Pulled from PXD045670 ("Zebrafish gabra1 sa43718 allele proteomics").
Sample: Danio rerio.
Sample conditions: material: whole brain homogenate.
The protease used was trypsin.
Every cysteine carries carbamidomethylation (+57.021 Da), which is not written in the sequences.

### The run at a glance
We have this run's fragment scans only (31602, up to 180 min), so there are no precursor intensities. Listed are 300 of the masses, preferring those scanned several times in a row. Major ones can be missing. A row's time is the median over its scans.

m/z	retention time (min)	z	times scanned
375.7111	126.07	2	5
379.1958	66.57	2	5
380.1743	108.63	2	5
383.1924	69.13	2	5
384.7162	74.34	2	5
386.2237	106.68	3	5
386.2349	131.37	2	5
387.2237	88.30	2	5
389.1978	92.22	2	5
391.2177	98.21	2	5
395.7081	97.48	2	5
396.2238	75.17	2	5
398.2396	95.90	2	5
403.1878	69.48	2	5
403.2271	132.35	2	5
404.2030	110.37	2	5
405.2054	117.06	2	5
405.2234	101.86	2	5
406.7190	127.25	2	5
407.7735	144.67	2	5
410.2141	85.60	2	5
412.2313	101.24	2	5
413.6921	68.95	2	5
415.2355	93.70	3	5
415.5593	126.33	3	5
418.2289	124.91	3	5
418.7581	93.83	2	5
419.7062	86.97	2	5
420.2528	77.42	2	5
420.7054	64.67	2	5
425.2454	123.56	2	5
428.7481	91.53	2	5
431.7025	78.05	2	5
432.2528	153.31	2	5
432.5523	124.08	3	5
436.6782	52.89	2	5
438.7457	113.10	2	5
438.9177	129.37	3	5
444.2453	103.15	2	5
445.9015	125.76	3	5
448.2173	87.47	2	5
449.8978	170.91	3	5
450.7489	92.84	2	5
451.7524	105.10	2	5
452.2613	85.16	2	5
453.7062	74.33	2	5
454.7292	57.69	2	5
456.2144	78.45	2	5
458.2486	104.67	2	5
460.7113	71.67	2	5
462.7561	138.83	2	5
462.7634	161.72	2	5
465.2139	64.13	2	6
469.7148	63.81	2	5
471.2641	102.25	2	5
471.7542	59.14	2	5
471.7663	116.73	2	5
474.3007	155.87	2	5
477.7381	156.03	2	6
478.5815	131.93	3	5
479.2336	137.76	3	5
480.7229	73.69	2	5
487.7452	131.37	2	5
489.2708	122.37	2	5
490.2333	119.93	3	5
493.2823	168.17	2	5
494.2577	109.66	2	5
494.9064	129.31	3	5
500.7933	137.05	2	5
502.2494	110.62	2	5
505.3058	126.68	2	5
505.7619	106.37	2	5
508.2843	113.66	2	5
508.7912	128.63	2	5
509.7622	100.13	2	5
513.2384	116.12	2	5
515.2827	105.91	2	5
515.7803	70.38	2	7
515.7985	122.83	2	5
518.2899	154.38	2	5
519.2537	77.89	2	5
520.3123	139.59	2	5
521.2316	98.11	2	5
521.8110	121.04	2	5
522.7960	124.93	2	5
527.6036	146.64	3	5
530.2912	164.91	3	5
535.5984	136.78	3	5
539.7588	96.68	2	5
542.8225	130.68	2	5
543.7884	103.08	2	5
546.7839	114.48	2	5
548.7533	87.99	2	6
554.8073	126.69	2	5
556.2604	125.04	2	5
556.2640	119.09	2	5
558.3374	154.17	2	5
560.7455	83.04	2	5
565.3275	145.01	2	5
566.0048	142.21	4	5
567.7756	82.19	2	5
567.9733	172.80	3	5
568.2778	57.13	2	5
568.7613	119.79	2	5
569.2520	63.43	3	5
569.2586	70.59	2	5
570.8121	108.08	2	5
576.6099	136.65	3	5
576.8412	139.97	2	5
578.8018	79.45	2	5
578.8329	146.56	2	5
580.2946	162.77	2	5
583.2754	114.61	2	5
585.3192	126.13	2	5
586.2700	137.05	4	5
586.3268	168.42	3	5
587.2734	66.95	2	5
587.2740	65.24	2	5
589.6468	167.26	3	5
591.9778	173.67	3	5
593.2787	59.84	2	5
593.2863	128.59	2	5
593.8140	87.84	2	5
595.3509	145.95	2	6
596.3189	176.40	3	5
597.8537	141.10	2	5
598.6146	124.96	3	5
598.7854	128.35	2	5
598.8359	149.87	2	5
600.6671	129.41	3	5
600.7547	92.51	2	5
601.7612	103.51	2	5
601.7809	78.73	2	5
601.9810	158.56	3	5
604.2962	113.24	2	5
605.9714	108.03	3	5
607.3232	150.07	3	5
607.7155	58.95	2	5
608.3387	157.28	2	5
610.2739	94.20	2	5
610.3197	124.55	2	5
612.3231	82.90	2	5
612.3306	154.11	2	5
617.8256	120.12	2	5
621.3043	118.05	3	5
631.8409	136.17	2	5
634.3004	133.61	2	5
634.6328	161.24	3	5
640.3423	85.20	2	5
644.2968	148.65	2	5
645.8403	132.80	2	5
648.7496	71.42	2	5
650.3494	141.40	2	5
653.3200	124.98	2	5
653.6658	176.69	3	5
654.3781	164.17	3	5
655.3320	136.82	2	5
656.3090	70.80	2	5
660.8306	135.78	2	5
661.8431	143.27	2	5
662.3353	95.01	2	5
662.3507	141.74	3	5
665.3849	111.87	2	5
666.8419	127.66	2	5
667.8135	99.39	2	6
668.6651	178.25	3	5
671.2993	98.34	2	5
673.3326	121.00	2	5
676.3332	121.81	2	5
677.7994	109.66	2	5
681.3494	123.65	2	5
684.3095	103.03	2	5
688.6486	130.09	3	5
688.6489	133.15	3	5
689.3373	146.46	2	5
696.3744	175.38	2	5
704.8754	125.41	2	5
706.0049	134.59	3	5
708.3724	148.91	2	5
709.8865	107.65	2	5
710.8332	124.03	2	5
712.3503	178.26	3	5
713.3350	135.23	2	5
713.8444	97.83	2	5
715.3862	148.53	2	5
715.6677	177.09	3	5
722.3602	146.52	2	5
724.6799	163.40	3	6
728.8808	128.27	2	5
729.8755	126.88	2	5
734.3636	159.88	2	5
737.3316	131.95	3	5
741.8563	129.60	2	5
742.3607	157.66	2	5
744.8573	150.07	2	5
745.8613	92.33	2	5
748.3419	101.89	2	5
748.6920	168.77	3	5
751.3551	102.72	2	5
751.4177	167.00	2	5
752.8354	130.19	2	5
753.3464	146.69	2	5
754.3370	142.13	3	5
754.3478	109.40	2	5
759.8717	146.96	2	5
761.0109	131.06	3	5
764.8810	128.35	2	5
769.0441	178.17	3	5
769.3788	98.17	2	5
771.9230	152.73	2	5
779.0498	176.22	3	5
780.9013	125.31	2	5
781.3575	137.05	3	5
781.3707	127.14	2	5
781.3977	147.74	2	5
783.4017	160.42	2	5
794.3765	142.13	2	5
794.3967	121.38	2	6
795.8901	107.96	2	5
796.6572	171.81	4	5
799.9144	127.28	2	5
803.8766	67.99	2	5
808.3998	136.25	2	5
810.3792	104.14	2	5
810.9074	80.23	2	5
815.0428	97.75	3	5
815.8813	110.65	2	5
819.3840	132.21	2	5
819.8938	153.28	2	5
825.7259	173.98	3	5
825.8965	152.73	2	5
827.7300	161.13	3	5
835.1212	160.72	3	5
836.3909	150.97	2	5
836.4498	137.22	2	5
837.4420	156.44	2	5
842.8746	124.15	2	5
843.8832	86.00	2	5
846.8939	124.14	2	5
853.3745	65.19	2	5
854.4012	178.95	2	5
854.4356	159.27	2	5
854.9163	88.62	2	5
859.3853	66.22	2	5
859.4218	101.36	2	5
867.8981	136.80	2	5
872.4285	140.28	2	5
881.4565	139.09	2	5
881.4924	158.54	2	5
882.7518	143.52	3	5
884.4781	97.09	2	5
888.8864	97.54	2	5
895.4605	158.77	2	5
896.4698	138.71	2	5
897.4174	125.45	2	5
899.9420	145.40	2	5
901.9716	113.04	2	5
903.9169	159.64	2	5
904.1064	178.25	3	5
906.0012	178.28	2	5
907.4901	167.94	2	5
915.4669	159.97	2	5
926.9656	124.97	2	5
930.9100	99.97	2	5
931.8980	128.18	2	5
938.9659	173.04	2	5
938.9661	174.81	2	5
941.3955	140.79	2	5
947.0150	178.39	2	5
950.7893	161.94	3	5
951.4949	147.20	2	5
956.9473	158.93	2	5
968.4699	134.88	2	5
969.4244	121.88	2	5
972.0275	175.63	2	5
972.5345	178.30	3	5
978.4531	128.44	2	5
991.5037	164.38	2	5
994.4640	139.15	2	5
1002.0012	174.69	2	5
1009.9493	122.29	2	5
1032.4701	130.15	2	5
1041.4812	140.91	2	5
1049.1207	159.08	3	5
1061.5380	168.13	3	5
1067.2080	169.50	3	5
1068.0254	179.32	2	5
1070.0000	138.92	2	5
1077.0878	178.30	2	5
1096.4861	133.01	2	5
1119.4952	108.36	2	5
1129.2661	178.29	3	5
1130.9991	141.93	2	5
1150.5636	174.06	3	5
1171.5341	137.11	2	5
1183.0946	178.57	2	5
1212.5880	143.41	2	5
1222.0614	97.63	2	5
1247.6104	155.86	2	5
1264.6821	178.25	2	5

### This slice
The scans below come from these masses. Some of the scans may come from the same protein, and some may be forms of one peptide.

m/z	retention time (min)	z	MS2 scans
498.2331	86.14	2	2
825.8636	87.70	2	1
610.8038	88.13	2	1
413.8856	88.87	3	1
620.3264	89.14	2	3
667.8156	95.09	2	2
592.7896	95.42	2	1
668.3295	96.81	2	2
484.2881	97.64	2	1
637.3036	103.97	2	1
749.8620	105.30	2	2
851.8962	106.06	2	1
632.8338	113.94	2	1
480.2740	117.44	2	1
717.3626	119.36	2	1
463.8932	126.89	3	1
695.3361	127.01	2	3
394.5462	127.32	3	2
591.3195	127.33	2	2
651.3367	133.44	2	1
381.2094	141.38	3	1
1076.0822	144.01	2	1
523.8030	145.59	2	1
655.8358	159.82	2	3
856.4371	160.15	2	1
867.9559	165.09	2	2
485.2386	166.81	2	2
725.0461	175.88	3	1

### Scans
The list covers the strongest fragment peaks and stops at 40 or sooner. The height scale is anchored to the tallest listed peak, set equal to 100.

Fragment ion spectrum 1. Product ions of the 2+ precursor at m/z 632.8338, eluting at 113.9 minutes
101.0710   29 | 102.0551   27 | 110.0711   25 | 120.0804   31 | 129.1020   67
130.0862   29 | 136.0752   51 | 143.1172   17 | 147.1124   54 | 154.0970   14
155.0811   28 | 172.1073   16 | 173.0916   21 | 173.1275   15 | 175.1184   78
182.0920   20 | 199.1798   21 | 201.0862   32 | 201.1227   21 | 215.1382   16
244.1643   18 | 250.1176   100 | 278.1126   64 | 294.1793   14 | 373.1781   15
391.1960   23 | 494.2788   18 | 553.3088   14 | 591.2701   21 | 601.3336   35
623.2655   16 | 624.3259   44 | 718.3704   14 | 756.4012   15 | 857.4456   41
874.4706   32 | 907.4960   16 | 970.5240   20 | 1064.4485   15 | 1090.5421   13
Fragment annotation: y1 +R = 175.1184, y7 = 874.4706, y8++ +I = 494.2788, b2 +NY = 278.1126, b3 +I = 391.1960, b9 = 1090.5421, y6-NH3 = 756.4012, y7-NH3 = 857.4456, y8-NH3 = 970.5240, a2 = 250.1176, precursor-NH3++ = 624.3259, internal TA-H2O = 155.0811, internal TA = 173.0916, internal AE = 201.0862, internal IT = 215.1382, Imm-E = 102.0551, Imm-Y = 136.0752
Interpretation: NYITAEELRR [90%]
Protein: Alpha-actinin-4 isoform X2 (actn4, A0A8M9QL95)

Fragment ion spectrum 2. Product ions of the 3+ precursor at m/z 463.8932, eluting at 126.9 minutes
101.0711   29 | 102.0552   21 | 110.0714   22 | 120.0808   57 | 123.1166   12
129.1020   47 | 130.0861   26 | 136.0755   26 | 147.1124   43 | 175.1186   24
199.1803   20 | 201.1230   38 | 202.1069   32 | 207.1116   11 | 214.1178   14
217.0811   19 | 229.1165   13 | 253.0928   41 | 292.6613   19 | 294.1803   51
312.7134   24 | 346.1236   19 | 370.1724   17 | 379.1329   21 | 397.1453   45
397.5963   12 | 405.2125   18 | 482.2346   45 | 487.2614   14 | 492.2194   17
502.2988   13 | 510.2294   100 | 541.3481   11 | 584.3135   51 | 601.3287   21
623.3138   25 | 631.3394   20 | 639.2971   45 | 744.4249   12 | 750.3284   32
Fragment annotation: y1 +K = 147.1124, y2 +F = 294.1803, y5 +SEE = 639.2971, b2 +DH = 253.0928, b4 +SG = 397.1453, b5 +L = 510.2294, b6 +L = 623.3138, y1-H2O = 129.1020, y1-NH3 = 130.0861, y3-H2O = 405.2125, y6-NH3 = 750.3284, b4-H2O = 379.1329, b5-H2O = 492.2194, a5 = 482.2346, internal SE = 217.0811, internal SEE = 346.1236, Imm-Q = 101.0711, Imm-E = 102.0552, Imm-H = 110.0714, Imm-F = 120.0808
Interpretation: DHSGLLQSEEFK [99%]
Protein: Alpha-actinin-4 isoform X2 (actn4, A0A8M9QL95)

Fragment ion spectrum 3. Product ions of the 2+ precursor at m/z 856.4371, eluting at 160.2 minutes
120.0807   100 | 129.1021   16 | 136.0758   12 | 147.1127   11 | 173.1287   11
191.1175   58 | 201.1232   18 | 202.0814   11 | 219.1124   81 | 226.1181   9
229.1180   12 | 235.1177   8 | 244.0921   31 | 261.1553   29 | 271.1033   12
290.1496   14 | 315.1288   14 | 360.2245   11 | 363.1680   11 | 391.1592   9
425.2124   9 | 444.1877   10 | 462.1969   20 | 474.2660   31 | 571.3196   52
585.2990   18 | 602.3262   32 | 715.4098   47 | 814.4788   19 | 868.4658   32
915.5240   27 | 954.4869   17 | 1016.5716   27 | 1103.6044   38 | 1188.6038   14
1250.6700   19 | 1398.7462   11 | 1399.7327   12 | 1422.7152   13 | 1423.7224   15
Fragment annotation: y1 +K = 147.1127, y2 +N = 261.1553, y3 +V = 360.2245, y4 +N = 474.2660, y5 +Q = 602.3262, y6 +I = 715.4098, y7 +V = 814.4788, y8 +T = 915.5240, y9 +T = 1016.5716, y10 +S = 1103.6044, y11 +F = 1250.6700, y13 +GD = 1422.7152, b2 +FA = 219.1124, b3 +A = 290.1496, b5 +GD = 462.1969, y1-H2O = 129.1021, y5-NH3 = 585.2990, b5-H2O = 444.1877, a2 = 191.1175, internal TV-CO = 173.1287, internal TV = 201.1232, internal AGD = 244.0921, internal AAGD = 315.1288, internal AGDF = 391.1592, Imm-F = 120.0807, y13 iso1 = 1423.7224
Interpretation: FAAGDFSTTVIQNVNK [99%]
Protein: V-type proton ATPase subunit D isoform X1 (atp6v1d, A0AC58I272)

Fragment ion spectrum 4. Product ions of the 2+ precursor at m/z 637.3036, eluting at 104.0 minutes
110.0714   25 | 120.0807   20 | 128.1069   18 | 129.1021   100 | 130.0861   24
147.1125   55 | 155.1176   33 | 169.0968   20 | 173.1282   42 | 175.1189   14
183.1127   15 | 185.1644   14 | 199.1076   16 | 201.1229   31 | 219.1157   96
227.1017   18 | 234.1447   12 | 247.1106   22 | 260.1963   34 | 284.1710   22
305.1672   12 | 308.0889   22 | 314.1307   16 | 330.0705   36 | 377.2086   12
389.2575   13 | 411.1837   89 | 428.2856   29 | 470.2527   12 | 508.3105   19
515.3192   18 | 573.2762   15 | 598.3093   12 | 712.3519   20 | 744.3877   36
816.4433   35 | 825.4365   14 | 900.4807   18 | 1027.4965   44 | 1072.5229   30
Fragment annotation: y1 +K = 147.1125, y2 +H = 284.1710, y3 +W = 470.2527, y5 +GA = 598.3093, y6 +N = 712.3519, y7 +I = 825.4365, y9 +SD = 1027.4965, b2 +M(+15.99)V = 247.1106, y1-H2O = 129.1021, y1-NH3 = 130.0861, b2-CH4SO = 183.1127, a2 = 219.1157, Imm-H = 110.0714
Interpretation: M(+15.99)VSDINGAWHK [99%]
Protein: Alpha-actinin-4 isoform X2 (actn4, A0A8M9QL95)

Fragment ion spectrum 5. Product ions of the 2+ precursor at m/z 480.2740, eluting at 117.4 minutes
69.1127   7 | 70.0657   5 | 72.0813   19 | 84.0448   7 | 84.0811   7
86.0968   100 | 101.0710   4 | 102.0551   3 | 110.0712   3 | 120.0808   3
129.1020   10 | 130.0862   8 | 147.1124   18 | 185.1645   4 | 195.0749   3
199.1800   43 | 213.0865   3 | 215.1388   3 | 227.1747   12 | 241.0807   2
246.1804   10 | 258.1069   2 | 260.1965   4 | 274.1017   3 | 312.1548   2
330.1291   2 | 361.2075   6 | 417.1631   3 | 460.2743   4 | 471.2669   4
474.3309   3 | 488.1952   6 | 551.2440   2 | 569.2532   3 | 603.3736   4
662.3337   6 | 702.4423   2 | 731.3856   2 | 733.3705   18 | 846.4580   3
Fragment annotation: y1 +K = 147.1124, y2 +V = 246.1804, y3 +D = 361.2075, y4 +V = 460.2743, y6 +SD = 662.3337, y7 +A = 733.3705, y8 +L = 846.4580, b2 +LL = 227.1747, y1-H2O = 129.1020, y1-NH3 = 130.0862, a2 = 199.1800, precursor-H2O++ = 471.2669, internal ASD = 274.1017, internal DVD = 330.1291, internal SDVD = 417.1631, Imm-V = 72.0813, Imm-K-NH3 = 84.0811, Imm-L/I = 86.0968
Interpretation: LLASDVDVK [99%]
Protein: Vesicle-fusing ATPase (nsfa, A0A8M9PEX3)

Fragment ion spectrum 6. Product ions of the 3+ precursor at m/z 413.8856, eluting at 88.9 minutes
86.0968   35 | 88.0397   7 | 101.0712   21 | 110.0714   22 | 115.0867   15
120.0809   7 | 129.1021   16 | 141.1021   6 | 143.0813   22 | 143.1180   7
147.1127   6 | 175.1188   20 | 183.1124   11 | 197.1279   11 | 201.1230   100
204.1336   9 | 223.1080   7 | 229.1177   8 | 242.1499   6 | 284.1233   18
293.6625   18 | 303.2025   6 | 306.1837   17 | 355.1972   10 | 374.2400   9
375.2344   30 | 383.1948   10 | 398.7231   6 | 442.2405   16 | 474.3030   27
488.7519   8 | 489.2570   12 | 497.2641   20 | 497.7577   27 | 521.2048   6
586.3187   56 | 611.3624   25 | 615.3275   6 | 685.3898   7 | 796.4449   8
Fragment annotation: y1 +R = 175.1188, y3 +TV = 375.2344, y4 +V = 474.3030, y5 +H = 611.3624, y5++ = 306.1837, y7 +GQ = 796.4449, y7++ = 398.7231, y8++ +S = 442.2405, b2 +DL = 229.1177, y9-H2O++ = 497.2641, y9-NH3++ = 497.7577, a1 = 88.0397, a2 = 201.1230, Imm-L/I = 86.0968, Imm-Q = 101.0712, Imm-H = 110.0714
Interpretation: DLQSGQHVTVR [99%]
Protein: Vesicle-fusing ATPase (nsfa, A0A8M9PEX3)
Looks chimeric with: AAVPDAVGK (2+, m/z 414.23): b2 = 143.0813, y1 = 147.1127, y2 = 204.1336, b3 = 242.1499, y3 = 303.2025, y4 = 374.2400, y6 = 586.3187, y7 = 685.3898

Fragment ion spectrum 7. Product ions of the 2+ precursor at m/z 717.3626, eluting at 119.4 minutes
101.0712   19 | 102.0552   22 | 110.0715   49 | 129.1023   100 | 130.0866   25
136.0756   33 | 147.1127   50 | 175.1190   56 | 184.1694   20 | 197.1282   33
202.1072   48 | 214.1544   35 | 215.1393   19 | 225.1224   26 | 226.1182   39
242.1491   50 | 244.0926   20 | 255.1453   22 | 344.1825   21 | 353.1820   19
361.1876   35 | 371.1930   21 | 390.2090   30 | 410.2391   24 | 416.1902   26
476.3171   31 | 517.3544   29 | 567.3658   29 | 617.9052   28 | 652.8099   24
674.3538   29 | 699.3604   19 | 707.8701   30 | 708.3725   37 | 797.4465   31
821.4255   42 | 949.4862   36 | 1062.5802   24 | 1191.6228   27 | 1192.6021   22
Fragment annotation: y1 +R = 175.1190, y3 +AD = 361.1876, y6 +EAL = 674.3538, y7 +F = 821.4255, y8 +Q = 949.4862, a1 = 102.0552, Imm-Q = 101.0712
Interpretation: EQARQFEALADR [90%]
Protein: Protocadherin-15 (pcdh15a, Q5ICW6)

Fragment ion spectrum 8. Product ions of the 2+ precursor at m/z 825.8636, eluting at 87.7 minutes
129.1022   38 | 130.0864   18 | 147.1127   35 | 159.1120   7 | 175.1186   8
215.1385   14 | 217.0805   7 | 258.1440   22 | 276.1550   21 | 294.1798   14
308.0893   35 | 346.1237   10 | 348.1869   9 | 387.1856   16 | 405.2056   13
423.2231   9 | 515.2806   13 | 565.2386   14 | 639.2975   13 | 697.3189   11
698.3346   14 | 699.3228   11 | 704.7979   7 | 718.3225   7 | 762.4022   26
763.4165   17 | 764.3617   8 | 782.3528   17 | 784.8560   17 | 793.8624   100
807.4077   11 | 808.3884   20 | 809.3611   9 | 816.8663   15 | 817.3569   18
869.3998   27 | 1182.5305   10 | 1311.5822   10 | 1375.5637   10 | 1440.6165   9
Fragment annotation: y1 +K = 147.1127, y2 +E = 276.1550, y11++ = 704.7979, b7 = 869.3998, b11 = 1375.5637, y1-H2O = 129.1022, y1-NH3 = 130.0864, y2-H2O = 258.1440, y3-H2O = 387.1856, y6-CH4SO = 718.3225, b10-CH4SO = 1182.5305, b12-CH4SO = 1440.6165, a2 = 215.1385, precursor-CH4SO++ = 793.8624
Interpretation: ELPREEDM(+15.99)TEEEK [90%]
Protein: Transcription elongation regulator 1 (tcerg1b, A0A8M3AU80)

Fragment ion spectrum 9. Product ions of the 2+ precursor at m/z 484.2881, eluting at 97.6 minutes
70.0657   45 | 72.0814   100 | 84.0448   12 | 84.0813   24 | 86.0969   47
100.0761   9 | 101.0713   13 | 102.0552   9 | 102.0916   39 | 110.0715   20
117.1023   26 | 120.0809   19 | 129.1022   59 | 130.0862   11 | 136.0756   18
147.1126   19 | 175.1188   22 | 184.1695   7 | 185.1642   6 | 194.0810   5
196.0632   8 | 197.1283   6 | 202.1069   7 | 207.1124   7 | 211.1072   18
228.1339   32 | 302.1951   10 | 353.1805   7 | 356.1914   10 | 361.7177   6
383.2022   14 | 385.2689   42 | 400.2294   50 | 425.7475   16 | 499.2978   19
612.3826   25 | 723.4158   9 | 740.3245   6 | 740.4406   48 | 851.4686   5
Fragment annotation: y1 +R = 175.1188, y3 +PQ = 400.2294, y4 +V = 499.2978, y5 +L = 612.3826, y6 +Q = 740.4406, b2 +VQ = 228.1339, b3 +Q = 356.1914, y3-NH3 = 383.2022, y6-NH3 = 723.4158, y7-NH3 = 851.4686, b2-NH3 = 211.1072, internal VP = 197.1283, Imm-P = 70.0657, Imm-V = 72.0814, Imm-Q-NH3 = 84.0448, Imm-L/I = 86.0969, Imm-Q = 101.0713
Interpretation: VQQLVPQR [99%]
Protein: Alpha-actinin-4 isoform X2 (actn4, A0A8M9QL95)

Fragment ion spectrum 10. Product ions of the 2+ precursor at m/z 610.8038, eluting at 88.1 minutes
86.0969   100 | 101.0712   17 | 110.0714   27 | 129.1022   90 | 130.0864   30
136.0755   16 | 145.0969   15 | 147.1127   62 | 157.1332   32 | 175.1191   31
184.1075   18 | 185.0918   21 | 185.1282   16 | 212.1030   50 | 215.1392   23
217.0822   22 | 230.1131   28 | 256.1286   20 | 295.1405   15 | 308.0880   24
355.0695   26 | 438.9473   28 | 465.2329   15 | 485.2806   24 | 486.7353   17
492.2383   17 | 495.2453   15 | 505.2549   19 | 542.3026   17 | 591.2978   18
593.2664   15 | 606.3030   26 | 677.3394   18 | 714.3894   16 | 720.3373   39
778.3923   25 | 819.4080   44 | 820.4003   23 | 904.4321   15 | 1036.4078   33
Fragment annotation: y1 +K = 147.1127, y5 = 591.2978, y6 +E = 720.3373, y7 +V = 819.4080, y1-H2O = 129.1022, y1-NH3 = 130.0864, y8-H2O++ = 465.2329, b3-H2O = 256.1286, a2 = 145.0969, Imm-Q = 101.0712
Interpretation: ATTQVEVDTEK [99%]
Protein: a variant or close relative of Vesicle-fusing ATPase (nsfa, A0A8M9PEX3)

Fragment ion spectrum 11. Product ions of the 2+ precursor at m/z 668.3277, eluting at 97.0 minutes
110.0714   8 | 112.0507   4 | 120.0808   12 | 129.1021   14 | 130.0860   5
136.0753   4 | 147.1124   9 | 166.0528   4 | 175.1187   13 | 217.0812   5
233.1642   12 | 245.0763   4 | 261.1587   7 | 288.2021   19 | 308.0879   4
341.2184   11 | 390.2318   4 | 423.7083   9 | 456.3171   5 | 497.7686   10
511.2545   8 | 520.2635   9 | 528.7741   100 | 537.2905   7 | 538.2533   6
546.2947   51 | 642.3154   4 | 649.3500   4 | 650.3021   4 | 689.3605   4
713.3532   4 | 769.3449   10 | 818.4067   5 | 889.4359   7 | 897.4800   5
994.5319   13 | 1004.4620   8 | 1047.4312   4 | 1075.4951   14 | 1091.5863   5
Fragment annotation: y1 +R = 175.1187, y5 = 689.3605, y6 +E = 818.4067, y7 +A = 889.4359, y8 +D = 1004.4620, y9 +A = 1075.4951, y9++ = 538.2533, b2 +LF = 261.1587, a2 = 233.1642, Imm-F = 120.0808
Interpretation: LFADAEEEQKR [90%]
Protein: Vesicle-fusing ATPase (nsfa, A0A8M9PEX3)

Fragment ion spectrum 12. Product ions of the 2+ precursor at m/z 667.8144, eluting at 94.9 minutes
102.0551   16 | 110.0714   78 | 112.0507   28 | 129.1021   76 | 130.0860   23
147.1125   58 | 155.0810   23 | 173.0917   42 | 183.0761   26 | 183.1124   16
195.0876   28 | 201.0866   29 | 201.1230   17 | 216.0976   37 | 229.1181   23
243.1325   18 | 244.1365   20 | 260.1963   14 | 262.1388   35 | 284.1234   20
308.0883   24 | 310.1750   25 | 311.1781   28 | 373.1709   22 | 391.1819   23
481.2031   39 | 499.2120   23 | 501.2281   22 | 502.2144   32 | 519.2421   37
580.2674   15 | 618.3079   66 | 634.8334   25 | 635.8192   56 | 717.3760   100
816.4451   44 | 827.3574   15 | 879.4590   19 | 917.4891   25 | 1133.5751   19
Fragment annotation: y1 +K = 147.1125, y2 +L = 260.1963, b2 +HG = 195.0876, b8 = 827.3574, y1-H2O = 129.1021, y1-NH3 = 130.0860, y11-CH4SO = 1133.5751, precursor-CH4SO++ = 635.8192, Imm-H = 110.0714
Interpretation: HGDSTTLDTM(+15.99)LK [90%]
Protein: Aminopeptidase (npepps, A0A8M1NSE3)
Looks chimeric with: EATNTVVVQEDK (2+, m/z 666.84): b2 = 201.0866, y2 = 262.1388, y3 = 391.1819, y4 = 519.2421, y5 = 618.3079, y6 = 717.3760, y7 = 816.4451, y8 = 917.4891

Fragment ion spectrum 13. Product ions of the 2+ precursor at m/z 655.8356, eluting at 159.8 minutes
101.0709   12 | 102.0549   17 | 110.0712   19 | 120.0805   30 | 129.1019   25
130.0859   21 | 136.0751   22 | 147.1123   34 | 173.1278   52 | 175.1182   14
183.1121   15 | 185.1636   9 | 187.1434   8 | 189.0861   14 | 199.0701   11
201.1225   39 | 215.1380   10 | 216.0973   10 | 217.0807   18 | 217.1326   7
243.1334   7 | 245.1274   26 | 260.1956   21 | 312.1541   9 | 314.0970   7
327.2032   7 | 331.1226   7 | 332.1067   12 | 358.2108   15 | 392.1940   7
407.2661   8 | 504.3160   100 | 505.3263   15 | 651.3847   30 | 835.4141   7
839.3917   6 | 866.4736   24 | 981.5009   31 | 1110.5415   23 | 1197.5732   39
Fragment annotation: y1 +K = 147.1123, y2 +I = 260.1956, y3 +F = 407.2661, y4 +P = 504.3160, y5 +F = 651.3847, y7 +SQ = 866.4736, y8 +D = 981.5009, y9 +E = 1110.5415, y10 +S = 1197.5732, b2 +IS = 201.1225, y1-H2O = 129.1019, y1-NH3 = 130.0859, b2-H2O = 183.1121, b3-H2O = 312.1541, a2 = 173.1278, internal SE-CO = 189.0861, internal SE-H2O = 199.0701, internal SQ = 216.0973, internal SE = 217.0807, internal FP-CO = 217.1326, internal FP = 245.1274, internal SED-H2O = 314.0970, internal DSQ = 331.1226, internal SED = 332.1067, internal PFI = 358.2108, internal FPF = 392.1940, Imm-Q = 101.0709, Imm-E = 102.0549, Imm-F = 120.0805
Interpretation: ISEDSQFPFIK [99%]
Protein: Vesicle-fusing ATPase (nsfa, A0A8M9PEX3)

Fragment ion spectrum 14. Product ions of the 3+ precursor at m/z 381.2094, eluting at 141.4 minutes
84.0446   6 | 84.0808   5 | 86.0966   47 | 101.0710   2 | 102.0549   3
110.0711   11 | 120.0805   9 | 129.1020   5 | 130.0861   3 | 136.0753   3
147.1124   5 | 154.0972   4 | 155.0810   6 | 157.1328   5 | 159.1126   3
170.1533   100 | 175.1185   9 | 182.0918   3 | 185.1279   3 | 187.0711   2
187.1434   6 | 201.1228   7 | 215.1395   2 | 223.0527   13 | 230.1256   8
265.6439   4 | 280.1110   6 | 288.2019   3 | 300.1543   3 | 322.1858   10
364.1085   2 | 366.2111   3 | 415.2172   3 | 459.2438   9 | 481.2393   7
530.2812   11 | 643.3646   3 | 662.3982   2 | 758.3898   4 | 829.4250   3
Fragment annotation: y1 +R = 175.1185, y2 +F = 322.1858, y3 +H = 459.2438, y3++ = 230.1256, y4 +A = 530.2812, y4++ = 265.6439, y5 +L = 643.3646, y6 +D = 758.3898, y7 +A = 829.4250, y7++ = 415.2172, b2-H2O = 182.0918, b4-H2O = 366.2111, b5-H2O = 481.2393, a1 = 101.0710, internal AL-CO = 157.1328, internal AL = 185.1279, internal AD = 187.0711, internal LAD = 300.1543, Imm-Q-NH3 = 84.0446, Imm-L/I = 86.0966, Imm-H = 110.0711, Imm-F = 120.0805
Interpretation: QALADLAHFR [99%]
Protein: Serine protease 16 (prss59, F1Q7G9)

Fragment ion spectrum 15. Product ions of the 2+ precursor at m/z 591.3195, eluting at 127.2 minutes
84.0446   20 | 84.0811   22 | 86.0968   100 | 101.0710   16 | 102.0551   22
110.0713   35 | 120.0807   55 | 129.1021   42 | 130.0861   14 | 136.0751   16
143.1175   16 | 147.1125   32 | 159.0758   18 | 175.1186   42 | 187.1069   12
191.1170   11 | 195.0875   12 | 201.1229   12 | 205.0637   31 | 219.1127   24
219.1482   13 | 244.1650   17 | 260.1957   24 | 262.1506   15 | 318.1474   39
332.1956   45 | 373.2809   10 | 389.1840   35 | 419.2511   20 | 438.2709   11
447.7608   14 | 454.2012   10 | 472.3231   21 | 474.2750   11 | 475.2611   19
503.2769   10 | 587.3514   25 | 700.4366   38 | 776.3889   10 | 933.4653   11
Fragment annotation: y1 +R = 175.1186, y4 +ALL = 472.3231, y5 +D = 587.3514, y6 +L = 700.4366, y7++ +H = 419.2511, y8++ +G = 447.7608, b2 +TG = 159.0758, y9-H2O++ = 503.2769, Imm-E-H2O = 84.0446, Imm-L/I = 86.0968, Imm-E = 102.0551, Imm-H = 110.0713
Interpretation: TGEGHLDALLR [99%]
Protein: Aminopeptidase (npepps, A0A8M1NSE3)

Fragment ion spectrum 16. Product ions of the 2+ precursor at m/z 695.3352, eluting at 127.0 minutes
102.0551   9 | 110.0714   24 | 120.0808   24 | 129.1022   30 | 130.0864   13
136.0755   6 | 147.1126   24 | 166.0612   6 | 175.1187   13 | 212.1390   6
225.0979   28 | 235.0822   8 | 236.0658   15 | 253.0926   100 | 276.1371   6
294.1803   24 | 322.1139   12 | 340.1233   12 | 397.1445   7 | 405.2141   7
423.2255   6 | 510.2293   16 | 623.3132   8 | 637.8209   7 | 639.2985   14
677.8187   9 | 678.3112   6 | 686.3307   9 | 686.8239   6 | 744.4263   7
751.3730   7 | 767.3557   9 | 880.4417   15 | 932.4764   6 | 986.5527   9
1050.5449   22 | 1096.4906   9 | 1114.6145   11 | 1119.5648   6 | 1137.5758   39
The same neutral mass as scan 2, in a different charge state and at about the same time. Recurring here: scan 2's b2, b4, b5, b6, y1, y2 and y5.
Fragment annotation: y1 +K = 147.1126, y2 +F = 294.1803, y3 +E = 423.2255, y5 +SE = 639.2985, y6 +Q = 767.3557, y7 +L = 880.4417, y9 +GL = 1050.5449, y10 +S = 1137.5758, y11++ +H = 637.8209, b2 +DH = 253.0926, b3 +S = 340.1233, b4 +G = 397.1445, b5 +L = 510.2293, b6 +L = 623.3132, b7 +Q = 751.3730, b10 +SEE = 1096.4906, y1-H2O = 129.1022, y1-NH3 = 130.0864, y3-H2O = 405.2141, y10-H2O = 1119.5648, b2-H2O = 235.0822, b3-H2O = 322.1139, a2 = 225.0979, precursor-H2O++ = 686.3307, precursor-NH3++ = 686.8239, Imm-E = 102.0551, Imm-H = 110.0714, Imm-F = 120.0808
Interpretation: DHSGLLQSEEFK [99%]
Protein: Alpha-actinin-4 isoform X2 (actn4, A0A8M9QL95)

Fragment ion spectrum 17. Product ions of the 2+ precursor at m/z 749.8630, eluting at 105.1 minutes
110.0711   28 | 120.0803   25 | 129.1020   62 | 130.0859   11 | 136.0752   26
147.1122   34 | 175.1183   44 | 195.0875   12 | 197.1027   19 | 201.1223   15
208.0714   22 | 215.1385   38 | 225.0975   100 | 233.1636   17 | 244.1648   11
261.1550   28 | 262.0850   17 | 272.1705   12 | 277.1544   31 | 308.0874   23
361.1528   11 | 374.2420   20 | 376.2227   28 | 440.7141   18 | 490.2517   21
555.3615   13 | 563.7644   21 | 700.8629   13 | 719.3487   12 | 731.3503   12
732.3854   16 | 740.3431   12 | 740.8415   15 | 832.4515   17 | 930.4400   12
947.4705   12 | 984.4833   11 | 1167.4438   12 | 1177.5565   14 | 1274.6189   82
Fragment annotation: y1 +R = 175.1183, y7 = 832.4515, y8 +D = 947.4705, y10 +TE = 1177.5565, y11 +P = 1274.6189, b2 +SH = 225.0975, y8-NH3 = 930.4400, a2 = 197.1027, Imm-H = 110.0711
Interpretation: SHPTEDLSTENLR [90%]
Protein: Serine protease 16 (prss59, F1Q7G9)

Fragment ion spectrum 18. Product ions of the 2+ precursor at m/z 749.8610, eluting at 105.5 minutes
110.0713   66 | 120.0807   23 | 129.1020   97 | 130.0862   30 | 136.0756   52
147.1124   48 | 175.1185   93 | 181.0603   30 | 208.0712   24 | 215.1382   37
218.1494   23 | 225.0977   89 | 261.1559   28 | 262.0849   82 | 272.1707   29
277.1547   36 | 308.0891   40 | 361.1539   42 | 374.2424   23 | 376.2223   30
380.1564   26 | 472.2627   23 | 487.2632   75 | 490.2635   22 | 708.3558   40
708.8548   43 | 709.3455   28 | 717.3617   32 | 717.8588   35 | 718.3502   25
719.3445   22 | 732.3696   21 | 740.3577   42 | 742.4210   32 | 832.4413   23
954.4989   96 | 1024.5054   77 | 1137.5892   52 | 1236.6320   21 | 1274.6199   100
Same precursor as scan 17 and at about the same time. The peaks in common include scan 17's b2, y1, y7 and y11.
Fragment annotation: y1 +R = 175.1185, y7 = 832.4413, y11 = 1274.6199, b2 +SH = 225.0977, Imm-H = 110.0713
Interpretation: SHPTEDLSTENLR [90%]
Protein: Serine protease 16 (prss59, F1Q7G9)

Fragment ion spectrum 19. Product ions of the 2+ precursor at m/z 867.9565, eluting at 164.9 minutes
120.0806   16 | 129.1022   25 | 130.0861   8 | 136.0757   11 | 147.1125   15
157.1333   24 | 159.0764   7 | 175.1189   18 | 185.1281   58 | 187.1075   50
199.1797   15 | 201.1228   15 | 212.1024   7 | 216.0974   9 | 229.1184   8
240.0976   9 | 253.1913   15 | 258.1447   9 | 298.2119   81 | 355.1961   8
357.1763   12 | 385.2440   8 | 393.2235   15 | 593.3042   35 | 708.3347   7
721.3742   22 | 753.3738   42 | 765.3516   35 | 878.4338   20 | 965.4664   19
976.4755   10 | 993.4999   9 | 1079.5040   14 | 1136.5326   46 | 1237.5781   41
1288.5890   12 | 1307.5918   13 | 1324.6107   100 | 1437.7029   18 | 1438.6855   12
Fragment annotation: y1 +R = 175.1189, y3 +FA = 393.2235, y5 +AE = 593.3042, y6 +D = 708.3347, y7 +G = 765.3516, y8 +L = 878.4338, y9 +S = 965.4664, y10 +N = 1079.5040, y11 +G = 1136.5326, y12 +T = 1237.5781, y13 +S = 1324.6107, y14 +I = 1437.7029, b2 +AL = 185.1281, b3 +L = 298.2119, y13-NH3 = 1307.5918, a2 = 157.1333, internal TG = 159.0764, internal IS = 201.1228, internal SLG = 258.1447, internal LGDA = 357.1763, Imm-F = 120.0806
Interpretation: ALLISTGNSLGDAEFAR [99%]
Protein: Alpha-actinin-4 isoform X2 (actn4, A0A8M9QL95)

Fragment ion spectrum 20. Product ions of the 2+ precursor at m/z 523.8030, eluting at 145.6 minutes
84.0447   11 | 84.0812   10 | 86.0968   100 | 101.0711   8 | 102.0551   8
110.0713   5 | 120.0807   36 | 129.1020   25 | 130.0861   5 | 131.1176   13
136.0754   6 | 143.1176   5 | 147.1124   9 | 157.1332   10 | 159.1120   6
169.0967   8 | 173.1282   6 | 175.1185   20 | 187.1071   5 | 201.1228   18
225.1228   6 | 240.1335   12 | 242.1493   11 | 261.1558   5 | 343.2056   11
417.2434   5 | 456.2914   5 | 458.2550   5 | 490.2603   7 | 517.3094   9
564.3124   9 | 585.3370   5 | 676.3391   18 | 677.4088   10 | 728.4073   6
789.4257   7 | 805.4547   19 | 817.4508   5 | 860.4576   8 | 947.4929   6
Fragment annotation: y1 +R = 175.1185, y3 +LE = 417.2434, y4 +F = 564.3124, y6 +QL = 805.4547, b2 +LQ = 242.1493, y7-H2O++ = 458.2550, b2-NH3 = 225.1228, Imm-E-H2O = 84.0447, Imm-L/I = 86.0968, Imm-Q = 101.0711, Imm-E = 102.0551, Imm-F = 120.0807
Interpretation: LQQLFLER [99%]
Protein: Guanosine-3',5'-bis(diphosphate) 3'-pyrophosphohydrolase MESH1 (hddc3, Q568P1)
Looks chimeric with: VSALWESVR (2+, m/z 523.79): b2 = 187.1071, y4 = 490.2603, y5 = 676.3391, y6 = 789.4257, y7 = 860.4576, y8 = 947.4929

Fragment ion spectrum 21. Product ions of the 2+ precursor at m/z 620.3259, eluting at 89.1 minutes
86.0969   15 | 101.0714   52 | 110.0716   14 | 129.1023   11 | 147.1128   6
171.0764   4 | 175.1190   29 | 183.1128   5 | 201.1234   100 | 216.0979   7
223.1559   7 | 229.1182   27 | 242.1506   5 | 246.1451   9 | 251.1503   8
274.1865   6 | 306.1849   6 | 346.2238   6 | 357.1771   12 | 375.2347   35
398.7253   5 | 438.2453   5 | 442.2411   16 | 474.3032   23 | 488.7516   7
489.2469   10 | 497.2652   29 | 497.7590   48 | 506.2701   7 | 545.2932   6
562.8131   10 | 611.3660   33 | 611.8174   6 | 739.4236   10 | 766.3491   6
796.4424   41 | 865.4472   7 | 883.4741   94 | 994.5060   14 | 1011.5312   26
Same neutral mass as scan 6, at another charge and at about the same time. Shared peaks include that scan's y1, y3, y4, y5, y5++, y7, y7++ and y8++.
Fragment annotation: y1 +R = 175.1190, y2 +V = 274.1865, y3 +T = 375.2347, y4 +V = 474.3032, y5 +H = 611.3660, y5++ = 306.1849, y6 +Q = 739.4236, y7 +G = 796.4424, y7++ = 398.7253, y8 +S = 883.4741, y8++ = 442.2411, y9 +Q = 1011.5312, y9++ = 506.2701, y10++ +L = 562.8131, b2 +DL = 229.1182, b3 +Q = 357.1771, b7 = 766.3491, y9-NH3 = 994.5060, y9-H2O++ = 497.2652, y9-NH3++ = 497.7590, a2 = 201.1234, precursor-NH3++ = 611.8174, internal QS = 216.0979, internal LQ = 242.1506, Imm-L/I = 86.0969, Imm-Q = 101.0714, Imm-H = 110.0716
Interpretation: DLQSGQHVTVR [99%]
Protein: Vesicle-fusing ATPase (nsfa, A0A8M9PEX3)

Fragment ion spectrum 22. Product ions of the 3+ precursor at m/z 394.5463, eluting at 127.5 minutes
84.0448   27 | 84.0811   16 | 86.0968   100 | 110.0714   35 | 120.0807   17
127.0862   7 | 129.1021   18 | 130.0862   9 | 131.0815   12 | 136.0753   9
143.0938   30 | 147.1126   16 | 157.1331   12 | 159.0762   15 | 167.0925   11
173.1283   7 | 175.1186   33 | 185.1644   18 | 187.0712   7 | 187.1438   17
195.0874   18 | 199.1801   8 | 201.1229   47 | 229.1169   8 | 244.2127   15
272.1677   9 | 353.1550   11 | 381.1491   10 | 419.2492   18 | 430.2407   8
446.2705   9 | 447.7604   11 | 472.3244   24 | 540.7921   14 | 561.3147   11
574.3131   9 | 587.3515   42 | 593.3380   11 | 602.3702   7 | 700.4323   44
Same neutral mass as scan 15, in a different charge state and at about the same time. Shared peaks include scan 15's b2, y1, y4, y5, y6, y7++ and y8++.
Fragment annotation: y1 +R = 175.1186, y4 +ALL = 472.3244, y5 +D = 587.3515, y6 +L = 700.4323, y7++ +H = 419.2492, y8++ +G = 447.7604, y10++ +GE = 540.7921, b2 +TG = 159.0762, a2 = 131.0815, internal GH-CO = 167.0925, internal GE = 187.0712, internal GH = 195.0874, internal LD-CO = 201.1229, internal LD = 229.1169, internal GEGH = 381.1491, Imm-E-H2O = 84.0448, Imm-L/I = 86.0968, Imm-H = 110.0714
Interpretation: TGEGHLDALLR [99%]
Protein: Aminopeptidase (npepps, A0A8M1NSE3)

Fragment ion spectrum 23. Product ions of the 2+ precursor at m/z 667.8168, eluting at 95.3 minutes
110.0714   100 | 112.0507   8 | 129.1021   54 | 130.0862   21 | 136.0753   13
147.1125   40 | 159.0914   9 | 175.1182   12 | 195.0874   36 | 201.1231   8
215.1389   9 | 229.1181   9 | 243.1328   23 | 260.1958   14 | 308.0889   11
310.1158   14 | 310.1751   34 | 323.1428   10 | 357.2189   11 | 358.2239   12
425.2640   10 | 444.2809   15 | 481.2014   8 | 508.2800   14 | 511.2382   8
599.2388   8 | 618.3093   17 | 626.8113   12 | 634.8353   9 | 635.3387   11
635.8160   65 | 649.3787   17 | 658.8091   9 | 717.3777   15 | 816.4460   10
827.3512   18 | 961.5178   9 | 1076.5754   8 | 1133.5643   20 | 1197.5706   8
Same precursor as scan 12 and at about the same time. The peaks in common include scan 12's b2, b8, y1 and y2.
Fragment annotation: y1 +K = 147.1125, y2 +L = 260.1958, y4 +TM(+15.99) = 508.2800, y11 = 1197.5706, b2 +HG = 195.0874, b3 +D = 310.1158, b6 +STT = 599.2388, b8 +LD = 827.3512, y1-H2O = 129.1021, y1-NH3 = 130.0862, y4-CH4SO = 444.2809, y9-CH4SO = 961.5178, y11-CH4SO = 1133.5643, precursor-CH4SO++ = 635.8160, precursor-H2O++ = 658.8091, Imm-H = 110.0714
Interpretation: HGDSTTLDTM(+15.99)LK [99%]
Protein: Aminopeptidase (npepps, A0A8M1NSE3)

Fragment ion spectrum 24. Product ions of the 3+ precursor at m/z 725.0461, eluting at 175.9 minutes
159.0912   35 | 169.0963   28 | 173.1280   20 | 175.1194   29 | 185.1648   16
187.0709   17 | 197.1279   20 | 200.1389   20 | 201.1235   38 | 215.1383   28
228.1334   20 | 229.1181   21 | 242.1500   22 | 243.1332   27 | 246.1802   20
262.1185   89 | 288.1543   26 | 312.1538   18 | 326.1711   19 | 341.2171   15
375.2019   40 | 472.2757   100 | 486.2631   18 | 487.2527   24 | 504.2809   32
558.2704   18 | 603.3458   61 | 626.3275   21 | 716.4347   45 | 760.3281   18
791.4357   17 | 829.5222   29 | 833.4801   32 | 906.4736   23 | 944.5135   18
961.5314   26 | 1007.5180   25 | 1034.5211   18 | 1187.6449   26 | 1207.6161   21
Fragment annotation: y4 = 504.2809, y5 +V = 603.3458, y6 +L = 716.4347, y7 +L = 829.5222, y11 = 1187.6449, b5 = 558.2704, b7 +SD = 760.3281, y4-H2O = 486.2631, y4-NH3 = 487.2527, Imm-W = 159.0912
Interpretation: WSNAVSDILGDGELLVQQTK [90%]
Protein: a variant or close relative of Vesicle-fusing ATPase (nsfa, A0A8M9PEX3)

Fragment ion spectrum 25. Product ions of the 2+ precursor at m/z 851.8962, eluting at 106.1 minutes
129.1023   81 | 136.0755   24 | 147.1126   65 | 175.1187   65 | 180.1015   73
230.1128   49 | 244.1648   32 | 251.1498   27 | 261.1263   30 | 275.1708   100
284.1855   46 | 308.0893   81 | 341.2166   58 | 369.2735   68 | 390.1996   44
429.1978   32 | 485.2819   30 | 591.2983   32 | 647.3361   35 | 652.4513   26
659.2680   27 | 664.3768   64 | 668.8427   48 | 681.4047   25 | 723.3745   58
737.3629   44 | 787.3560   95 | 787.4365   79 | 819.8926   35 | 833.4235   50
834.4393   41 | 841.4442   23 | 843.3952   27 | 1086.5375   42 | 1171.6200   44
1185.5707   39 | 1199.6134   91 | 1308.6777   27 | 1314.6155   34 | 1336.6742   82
Fragment annotation: y1 +K = 147.1126, y5 = 591.2983, y7 +HL = 841.4442, y10 +SEQ = 1185.5707, y11 +E = 1314.6155, b2 +LM(+15.99) = 261.1263, y1-H2O = 129.1023
Interpretation: LM(+15.99)QESEQHLSDIEK [90%]
Protein: a variant or close relative of Transcription elongation regulator 1 (tcerg1b, A0A8M3AU80)

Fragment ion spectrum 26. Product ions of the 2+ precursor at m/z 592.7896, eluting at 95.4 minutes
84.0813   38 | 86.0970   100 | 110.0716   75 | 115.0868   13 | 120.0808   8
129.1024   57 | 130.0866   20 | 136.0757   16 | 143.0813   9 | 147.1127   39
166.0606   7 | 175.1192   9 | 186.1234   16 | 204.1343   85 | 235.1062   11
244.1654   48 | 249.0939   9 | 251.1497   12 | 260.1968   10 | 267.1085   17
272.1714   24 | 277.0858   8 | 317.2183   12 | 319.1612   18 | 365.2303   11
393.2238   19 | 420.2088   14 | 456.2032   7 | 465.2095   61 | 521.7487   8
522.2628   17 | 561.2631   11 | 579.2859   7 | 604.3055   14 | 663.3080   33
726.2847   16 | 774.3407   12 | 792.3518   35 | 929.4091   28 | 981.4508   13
Fragment annotation: y1 +K = 147.1127, y2 +G = 204.1343, y3 +D = 319.1612, y4 +T = 420.2088, y6 +GW = 663.3080, y7 +E = 792.3518, y8 +H = 929.4091, y8++ = 465.2095, y9++ +I = 521.7487, b2 +AA = 143.0813, b4 +IH = 393.2238, b5 +E = 522.2628, b6 +G = 579.2859, b9 +WTD = 981.4508, y1-H2O = 129.1024, y1-NH3 = 130.0866, y2-H2O = 186.1234, y7-H2O = 774.3407, y8-H2O++ = 456.2032, a2 = 115.0868, a4 = 365.2303, internal IH = 251.1497, internal HE = 267.1085, Imm-K-NH3 = 84.0813, Imm-L/I = 86.0970, Imm-H = 110.0716
Interpretation: AAIHEGWTDGK [99%]
Protein: Alpha-actinin-4 isoform X2 (actn4, A0A8M9QL95)

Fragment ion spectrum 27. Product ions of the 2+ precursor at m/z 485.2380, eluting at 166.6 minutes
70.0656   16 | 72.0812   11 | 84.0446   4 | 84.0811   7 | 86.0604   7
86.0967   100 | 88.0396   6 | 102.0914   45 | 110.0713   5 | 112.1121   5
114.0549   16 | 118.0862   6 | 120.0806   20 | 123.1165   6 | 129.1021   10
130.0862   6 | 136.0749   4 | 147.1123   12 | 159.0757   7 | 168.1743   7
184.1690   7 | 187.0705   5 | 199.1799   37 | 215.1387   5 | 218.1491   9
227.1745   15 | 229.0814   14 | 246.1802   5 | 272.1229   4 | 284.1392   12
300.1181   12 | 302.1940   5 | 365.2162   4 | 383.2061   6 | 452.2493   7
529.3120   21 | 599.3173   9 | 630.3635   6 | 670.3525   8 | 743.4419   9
Fragment annotation: y1 +K = 147.1123, y2 +A = 218.1491, y3 +F = 365.2162, y4 +S = 452.2493, y5 +F = 599.3173, y6 +A = 670.3525, b1 +(+42.01)-A = 114.0549, b2 +D = 229.0814, b3 +A = 300.1181, y1-H2O = 129.1021, y1-NH3 = 130.0862, a1 = 86.0604, a3 = 272.1229, Imm-K-NH3 = 84.0811, Imm-D = 88.0396, Imm-F = 120.0806
Interpretation: (+42.01)-ADAAFSFAK [99%]
Protein: ADP/ATP translocase (slc25a6, B0S730)

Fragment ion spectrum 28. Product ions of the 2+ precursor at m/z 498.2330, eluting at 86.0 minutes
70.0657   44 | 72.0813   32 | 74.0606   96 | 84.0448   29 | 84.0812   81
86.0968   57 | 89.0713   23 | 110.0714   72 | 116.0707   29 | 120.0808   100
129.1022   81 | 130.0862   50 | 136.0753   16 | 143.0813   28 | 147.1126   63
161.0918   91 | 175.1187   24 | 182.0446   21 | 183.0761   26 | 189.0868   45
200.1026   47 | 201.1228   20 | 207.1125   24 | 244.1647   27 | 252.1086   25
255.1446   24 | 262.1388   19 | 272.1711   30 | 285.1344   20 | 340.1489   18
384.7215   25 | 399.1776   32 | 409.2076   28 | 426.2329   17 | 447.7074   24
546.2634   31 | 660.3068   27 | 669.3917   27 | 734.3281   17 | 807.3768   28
Fragment annotation: y1 +K = 147.1126, y2 +D = 262.1388, y3 +F = 409.2076, y4 +H = 546.2634, y5 +N = 660.3068, y6 +F = 807.3768, y7++ +S = 447.7074, b2 +TS = 189.0868, b6 = 734.3281, y1-H2O = 129.1022, y1-NH3 = 130.0862, a1 = 74.0606, a2 = 161.0918, internal NH = 252.1086, internal HF = 285.1344, internal FNH = 399.1776, Imm-K-NH3 = 84.0812, Imm-H = 110.0714, Imm-F = 120.0808
Interpretation: TSFNHFDK [99%]
Protein: Alpha-actinin-4 isoform X2 (actn4, A0A8M9QL95)

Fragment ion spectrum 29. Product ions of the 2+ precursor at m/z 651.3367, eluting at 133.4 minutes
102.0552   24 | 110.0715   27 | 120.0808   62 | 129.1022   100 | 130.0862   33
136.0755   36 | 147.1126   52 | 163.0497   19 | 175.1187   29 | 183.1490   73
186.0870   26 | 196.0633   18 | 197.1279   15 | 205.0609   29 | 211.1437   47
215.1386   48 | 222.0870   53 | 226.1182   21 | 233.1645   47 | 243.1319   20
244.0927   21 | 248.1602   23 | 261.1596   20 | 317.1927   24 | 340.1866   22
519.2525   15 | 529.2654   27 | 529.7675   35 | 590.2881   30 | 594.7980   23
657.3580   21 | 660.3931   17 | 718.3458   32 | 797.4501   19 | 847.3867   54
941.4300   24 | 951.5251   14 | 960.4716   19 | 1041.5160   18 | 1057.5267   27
Fragment annotation: y1 +K = 147.1126, y2 +T = 248.1602, y6 = 660.3931, y7 +H = 797.4501, y9 +ED = 1041.5160, y10++ +F = 594.7980, b2 +LF = 261.1596, b8 = 941.4300, y1-H2O = 129.1022, y1-NH3 = 130.0862, a2 = 233.1645, Imm-E = 102.0552, Imm-H = 110.0715, Imm-F = 120.0808
Interpretation: LFEDHVEALTK [90%]
Protein: Transcription elongation regulator 1 (tcerg1b, A0A8M3AU80)
Looks chimeric with: ELPLEQASDAAR (2+, m/z 650.33): y1 = 175.1187, b2 = 243.1319, y3 = 317.1927, b3 = 340.1866, y5 = 519.2525, y6 = 590.2881, y7 = 718.3458, y8 = 847.3867, y9 = 960.4716, y10 = 1057.5267

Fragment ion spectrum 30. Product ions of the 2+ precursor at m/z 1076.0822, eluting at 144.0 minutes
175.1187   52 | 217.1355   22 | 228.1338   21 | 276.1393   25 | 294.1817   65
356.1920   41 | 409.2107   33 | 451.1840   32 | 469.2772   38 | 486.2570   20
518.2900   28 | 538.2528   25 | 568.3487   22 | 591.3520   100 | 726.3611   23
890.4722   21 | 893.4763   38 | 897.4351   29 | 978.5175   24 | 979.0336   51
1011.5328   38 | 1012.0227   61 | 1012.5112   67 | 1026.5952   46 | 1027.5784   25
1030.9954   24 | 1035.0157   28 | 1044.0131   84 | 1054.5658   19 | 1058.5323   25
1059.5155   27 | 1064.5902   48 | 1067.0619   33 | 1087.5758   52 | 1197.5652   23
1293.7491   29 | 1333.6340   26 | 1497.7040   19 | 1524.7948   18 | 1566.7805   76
Compared with scan 9, this peptide measures about 1183.59 Da heavier. Shared peaks include scan 9's b2, b3 and y1.
Fragment annotation: y1 +R = 175.1187, y4 +ELT = 518.2900, y9 = 1087.5758, b2 +VQ = 228.1338, b3 +Q = 356.1920, b4 +L = 469.2772, b5 +V = 568.3487, b9 = 1064.5902, y13-NH3 = 1566.7805, precursor-H2O++ = 1067.0619
Interpretation: VQQLVPQRDQALQEELTR [90%]
Protein: Alpha-actinin-4 isoform X2 (actn4, A0A8M9QL95)

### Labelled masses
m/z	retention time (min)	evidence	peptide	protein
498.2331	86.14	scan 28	TSFNHFDK	actn4
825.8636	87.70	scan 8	ELPREEDM(+15.99)TEEEK	tcerg1b
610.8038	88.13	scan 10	ATTQVEVDTEK	a variant or close relative of nsfa
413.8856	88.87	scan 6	DLQSGQHVTVR	nsfa
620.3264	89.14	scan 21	DLQSGQHVTVR	nsfa
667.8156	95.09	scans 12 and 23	HGDSTTLDTM(+15.99)LK	npepps
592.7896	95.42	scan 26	AAIHEGWTDGK	actn4
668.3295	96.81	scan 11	LFADAEEEQKR	nsfa
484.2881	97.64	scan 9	VQQLVPQR	actn4
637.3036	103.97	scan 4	M(+15.99)VSDINGAWHK	actn4
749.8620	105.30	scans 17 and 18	SHPTEDLSTENLR	prss59
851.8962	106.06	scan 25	LM(+15.99)QESEQHLSDIEK	a variant or close relative of tcerg1b
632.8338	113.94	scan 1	NYITAEELRR	actn4
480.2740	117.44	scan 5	LLASDVDVK	nsfa
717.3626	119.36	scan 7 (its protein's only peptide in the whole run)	EQARQFEALADR	pcdh15a (rests on one peptide)
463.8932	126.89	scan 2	DHSGLLQSEEFK	actn4
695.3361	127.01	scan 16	DHSGLLQSEEFK	actn4
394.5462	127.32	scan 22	TGEGHLDALLR	npepps
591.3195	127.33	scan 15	TGEGHLDALLR	npepps
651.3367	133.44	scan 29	LFEDHVEALTK	tcerg1b
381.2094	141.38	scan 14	QALADLAHFR	prss59
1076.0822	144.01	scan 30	VQQLVPQRDQALQEELTR	actn4
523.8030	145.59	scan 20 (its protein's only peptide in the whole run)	LQQLFLER	hddc3 (rests on one peptide)
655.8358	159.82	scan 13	ISEDSQFPFIK	nsfa
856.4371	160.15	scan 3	FAAGDFSTTVIQNVNK	atp6v1d
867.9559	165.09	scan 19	ALLISTGNSLGDAEFAR	actn4
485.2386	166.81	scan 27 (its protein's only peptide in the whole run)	(+42.01)-ADAAFSFAK	slc25a6 (rests on one peptide)
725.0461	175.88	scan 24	WSNAVSDILGDGELLVQQTK	a variant or close relative of nsfa

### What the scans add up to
- Scans 1, 2, 4, 9, 16, 19, 26, 28 and 30: 8 peptides of Alpha-actinin-4 isoform X2 (actn4, A0A8M9QL95). These scans cover residues 369-379, 412-422, 616-633, 762-781, 809-825 and 872-881 of its 923 residues.
- Scans 5, 6, 10, 11, 13, 21 and 24: 6 peptides of Vesicle-fusing ATPase (nsfa, A0A8M9PEX3) or of its close relatives.
- Scans 8, 25 and 29: 3 peptides of Transcription elongation regulator 1 (tcerg1b, A0A8M3AU80) or of its close relatives.
- Scans 12, 15, 22 and 23: 2 peptides of Aminopeptidase (npepps, A0A8M1NSE3). These scans cover residues 651-661 and 709-720 of its 872 residues.
- Scans 14, 17 and 18: 2 peptides of Serine protease 16 (prss59, F1Q7G9). These scans cover residues 123-135 and 141-150 of its 488 residues.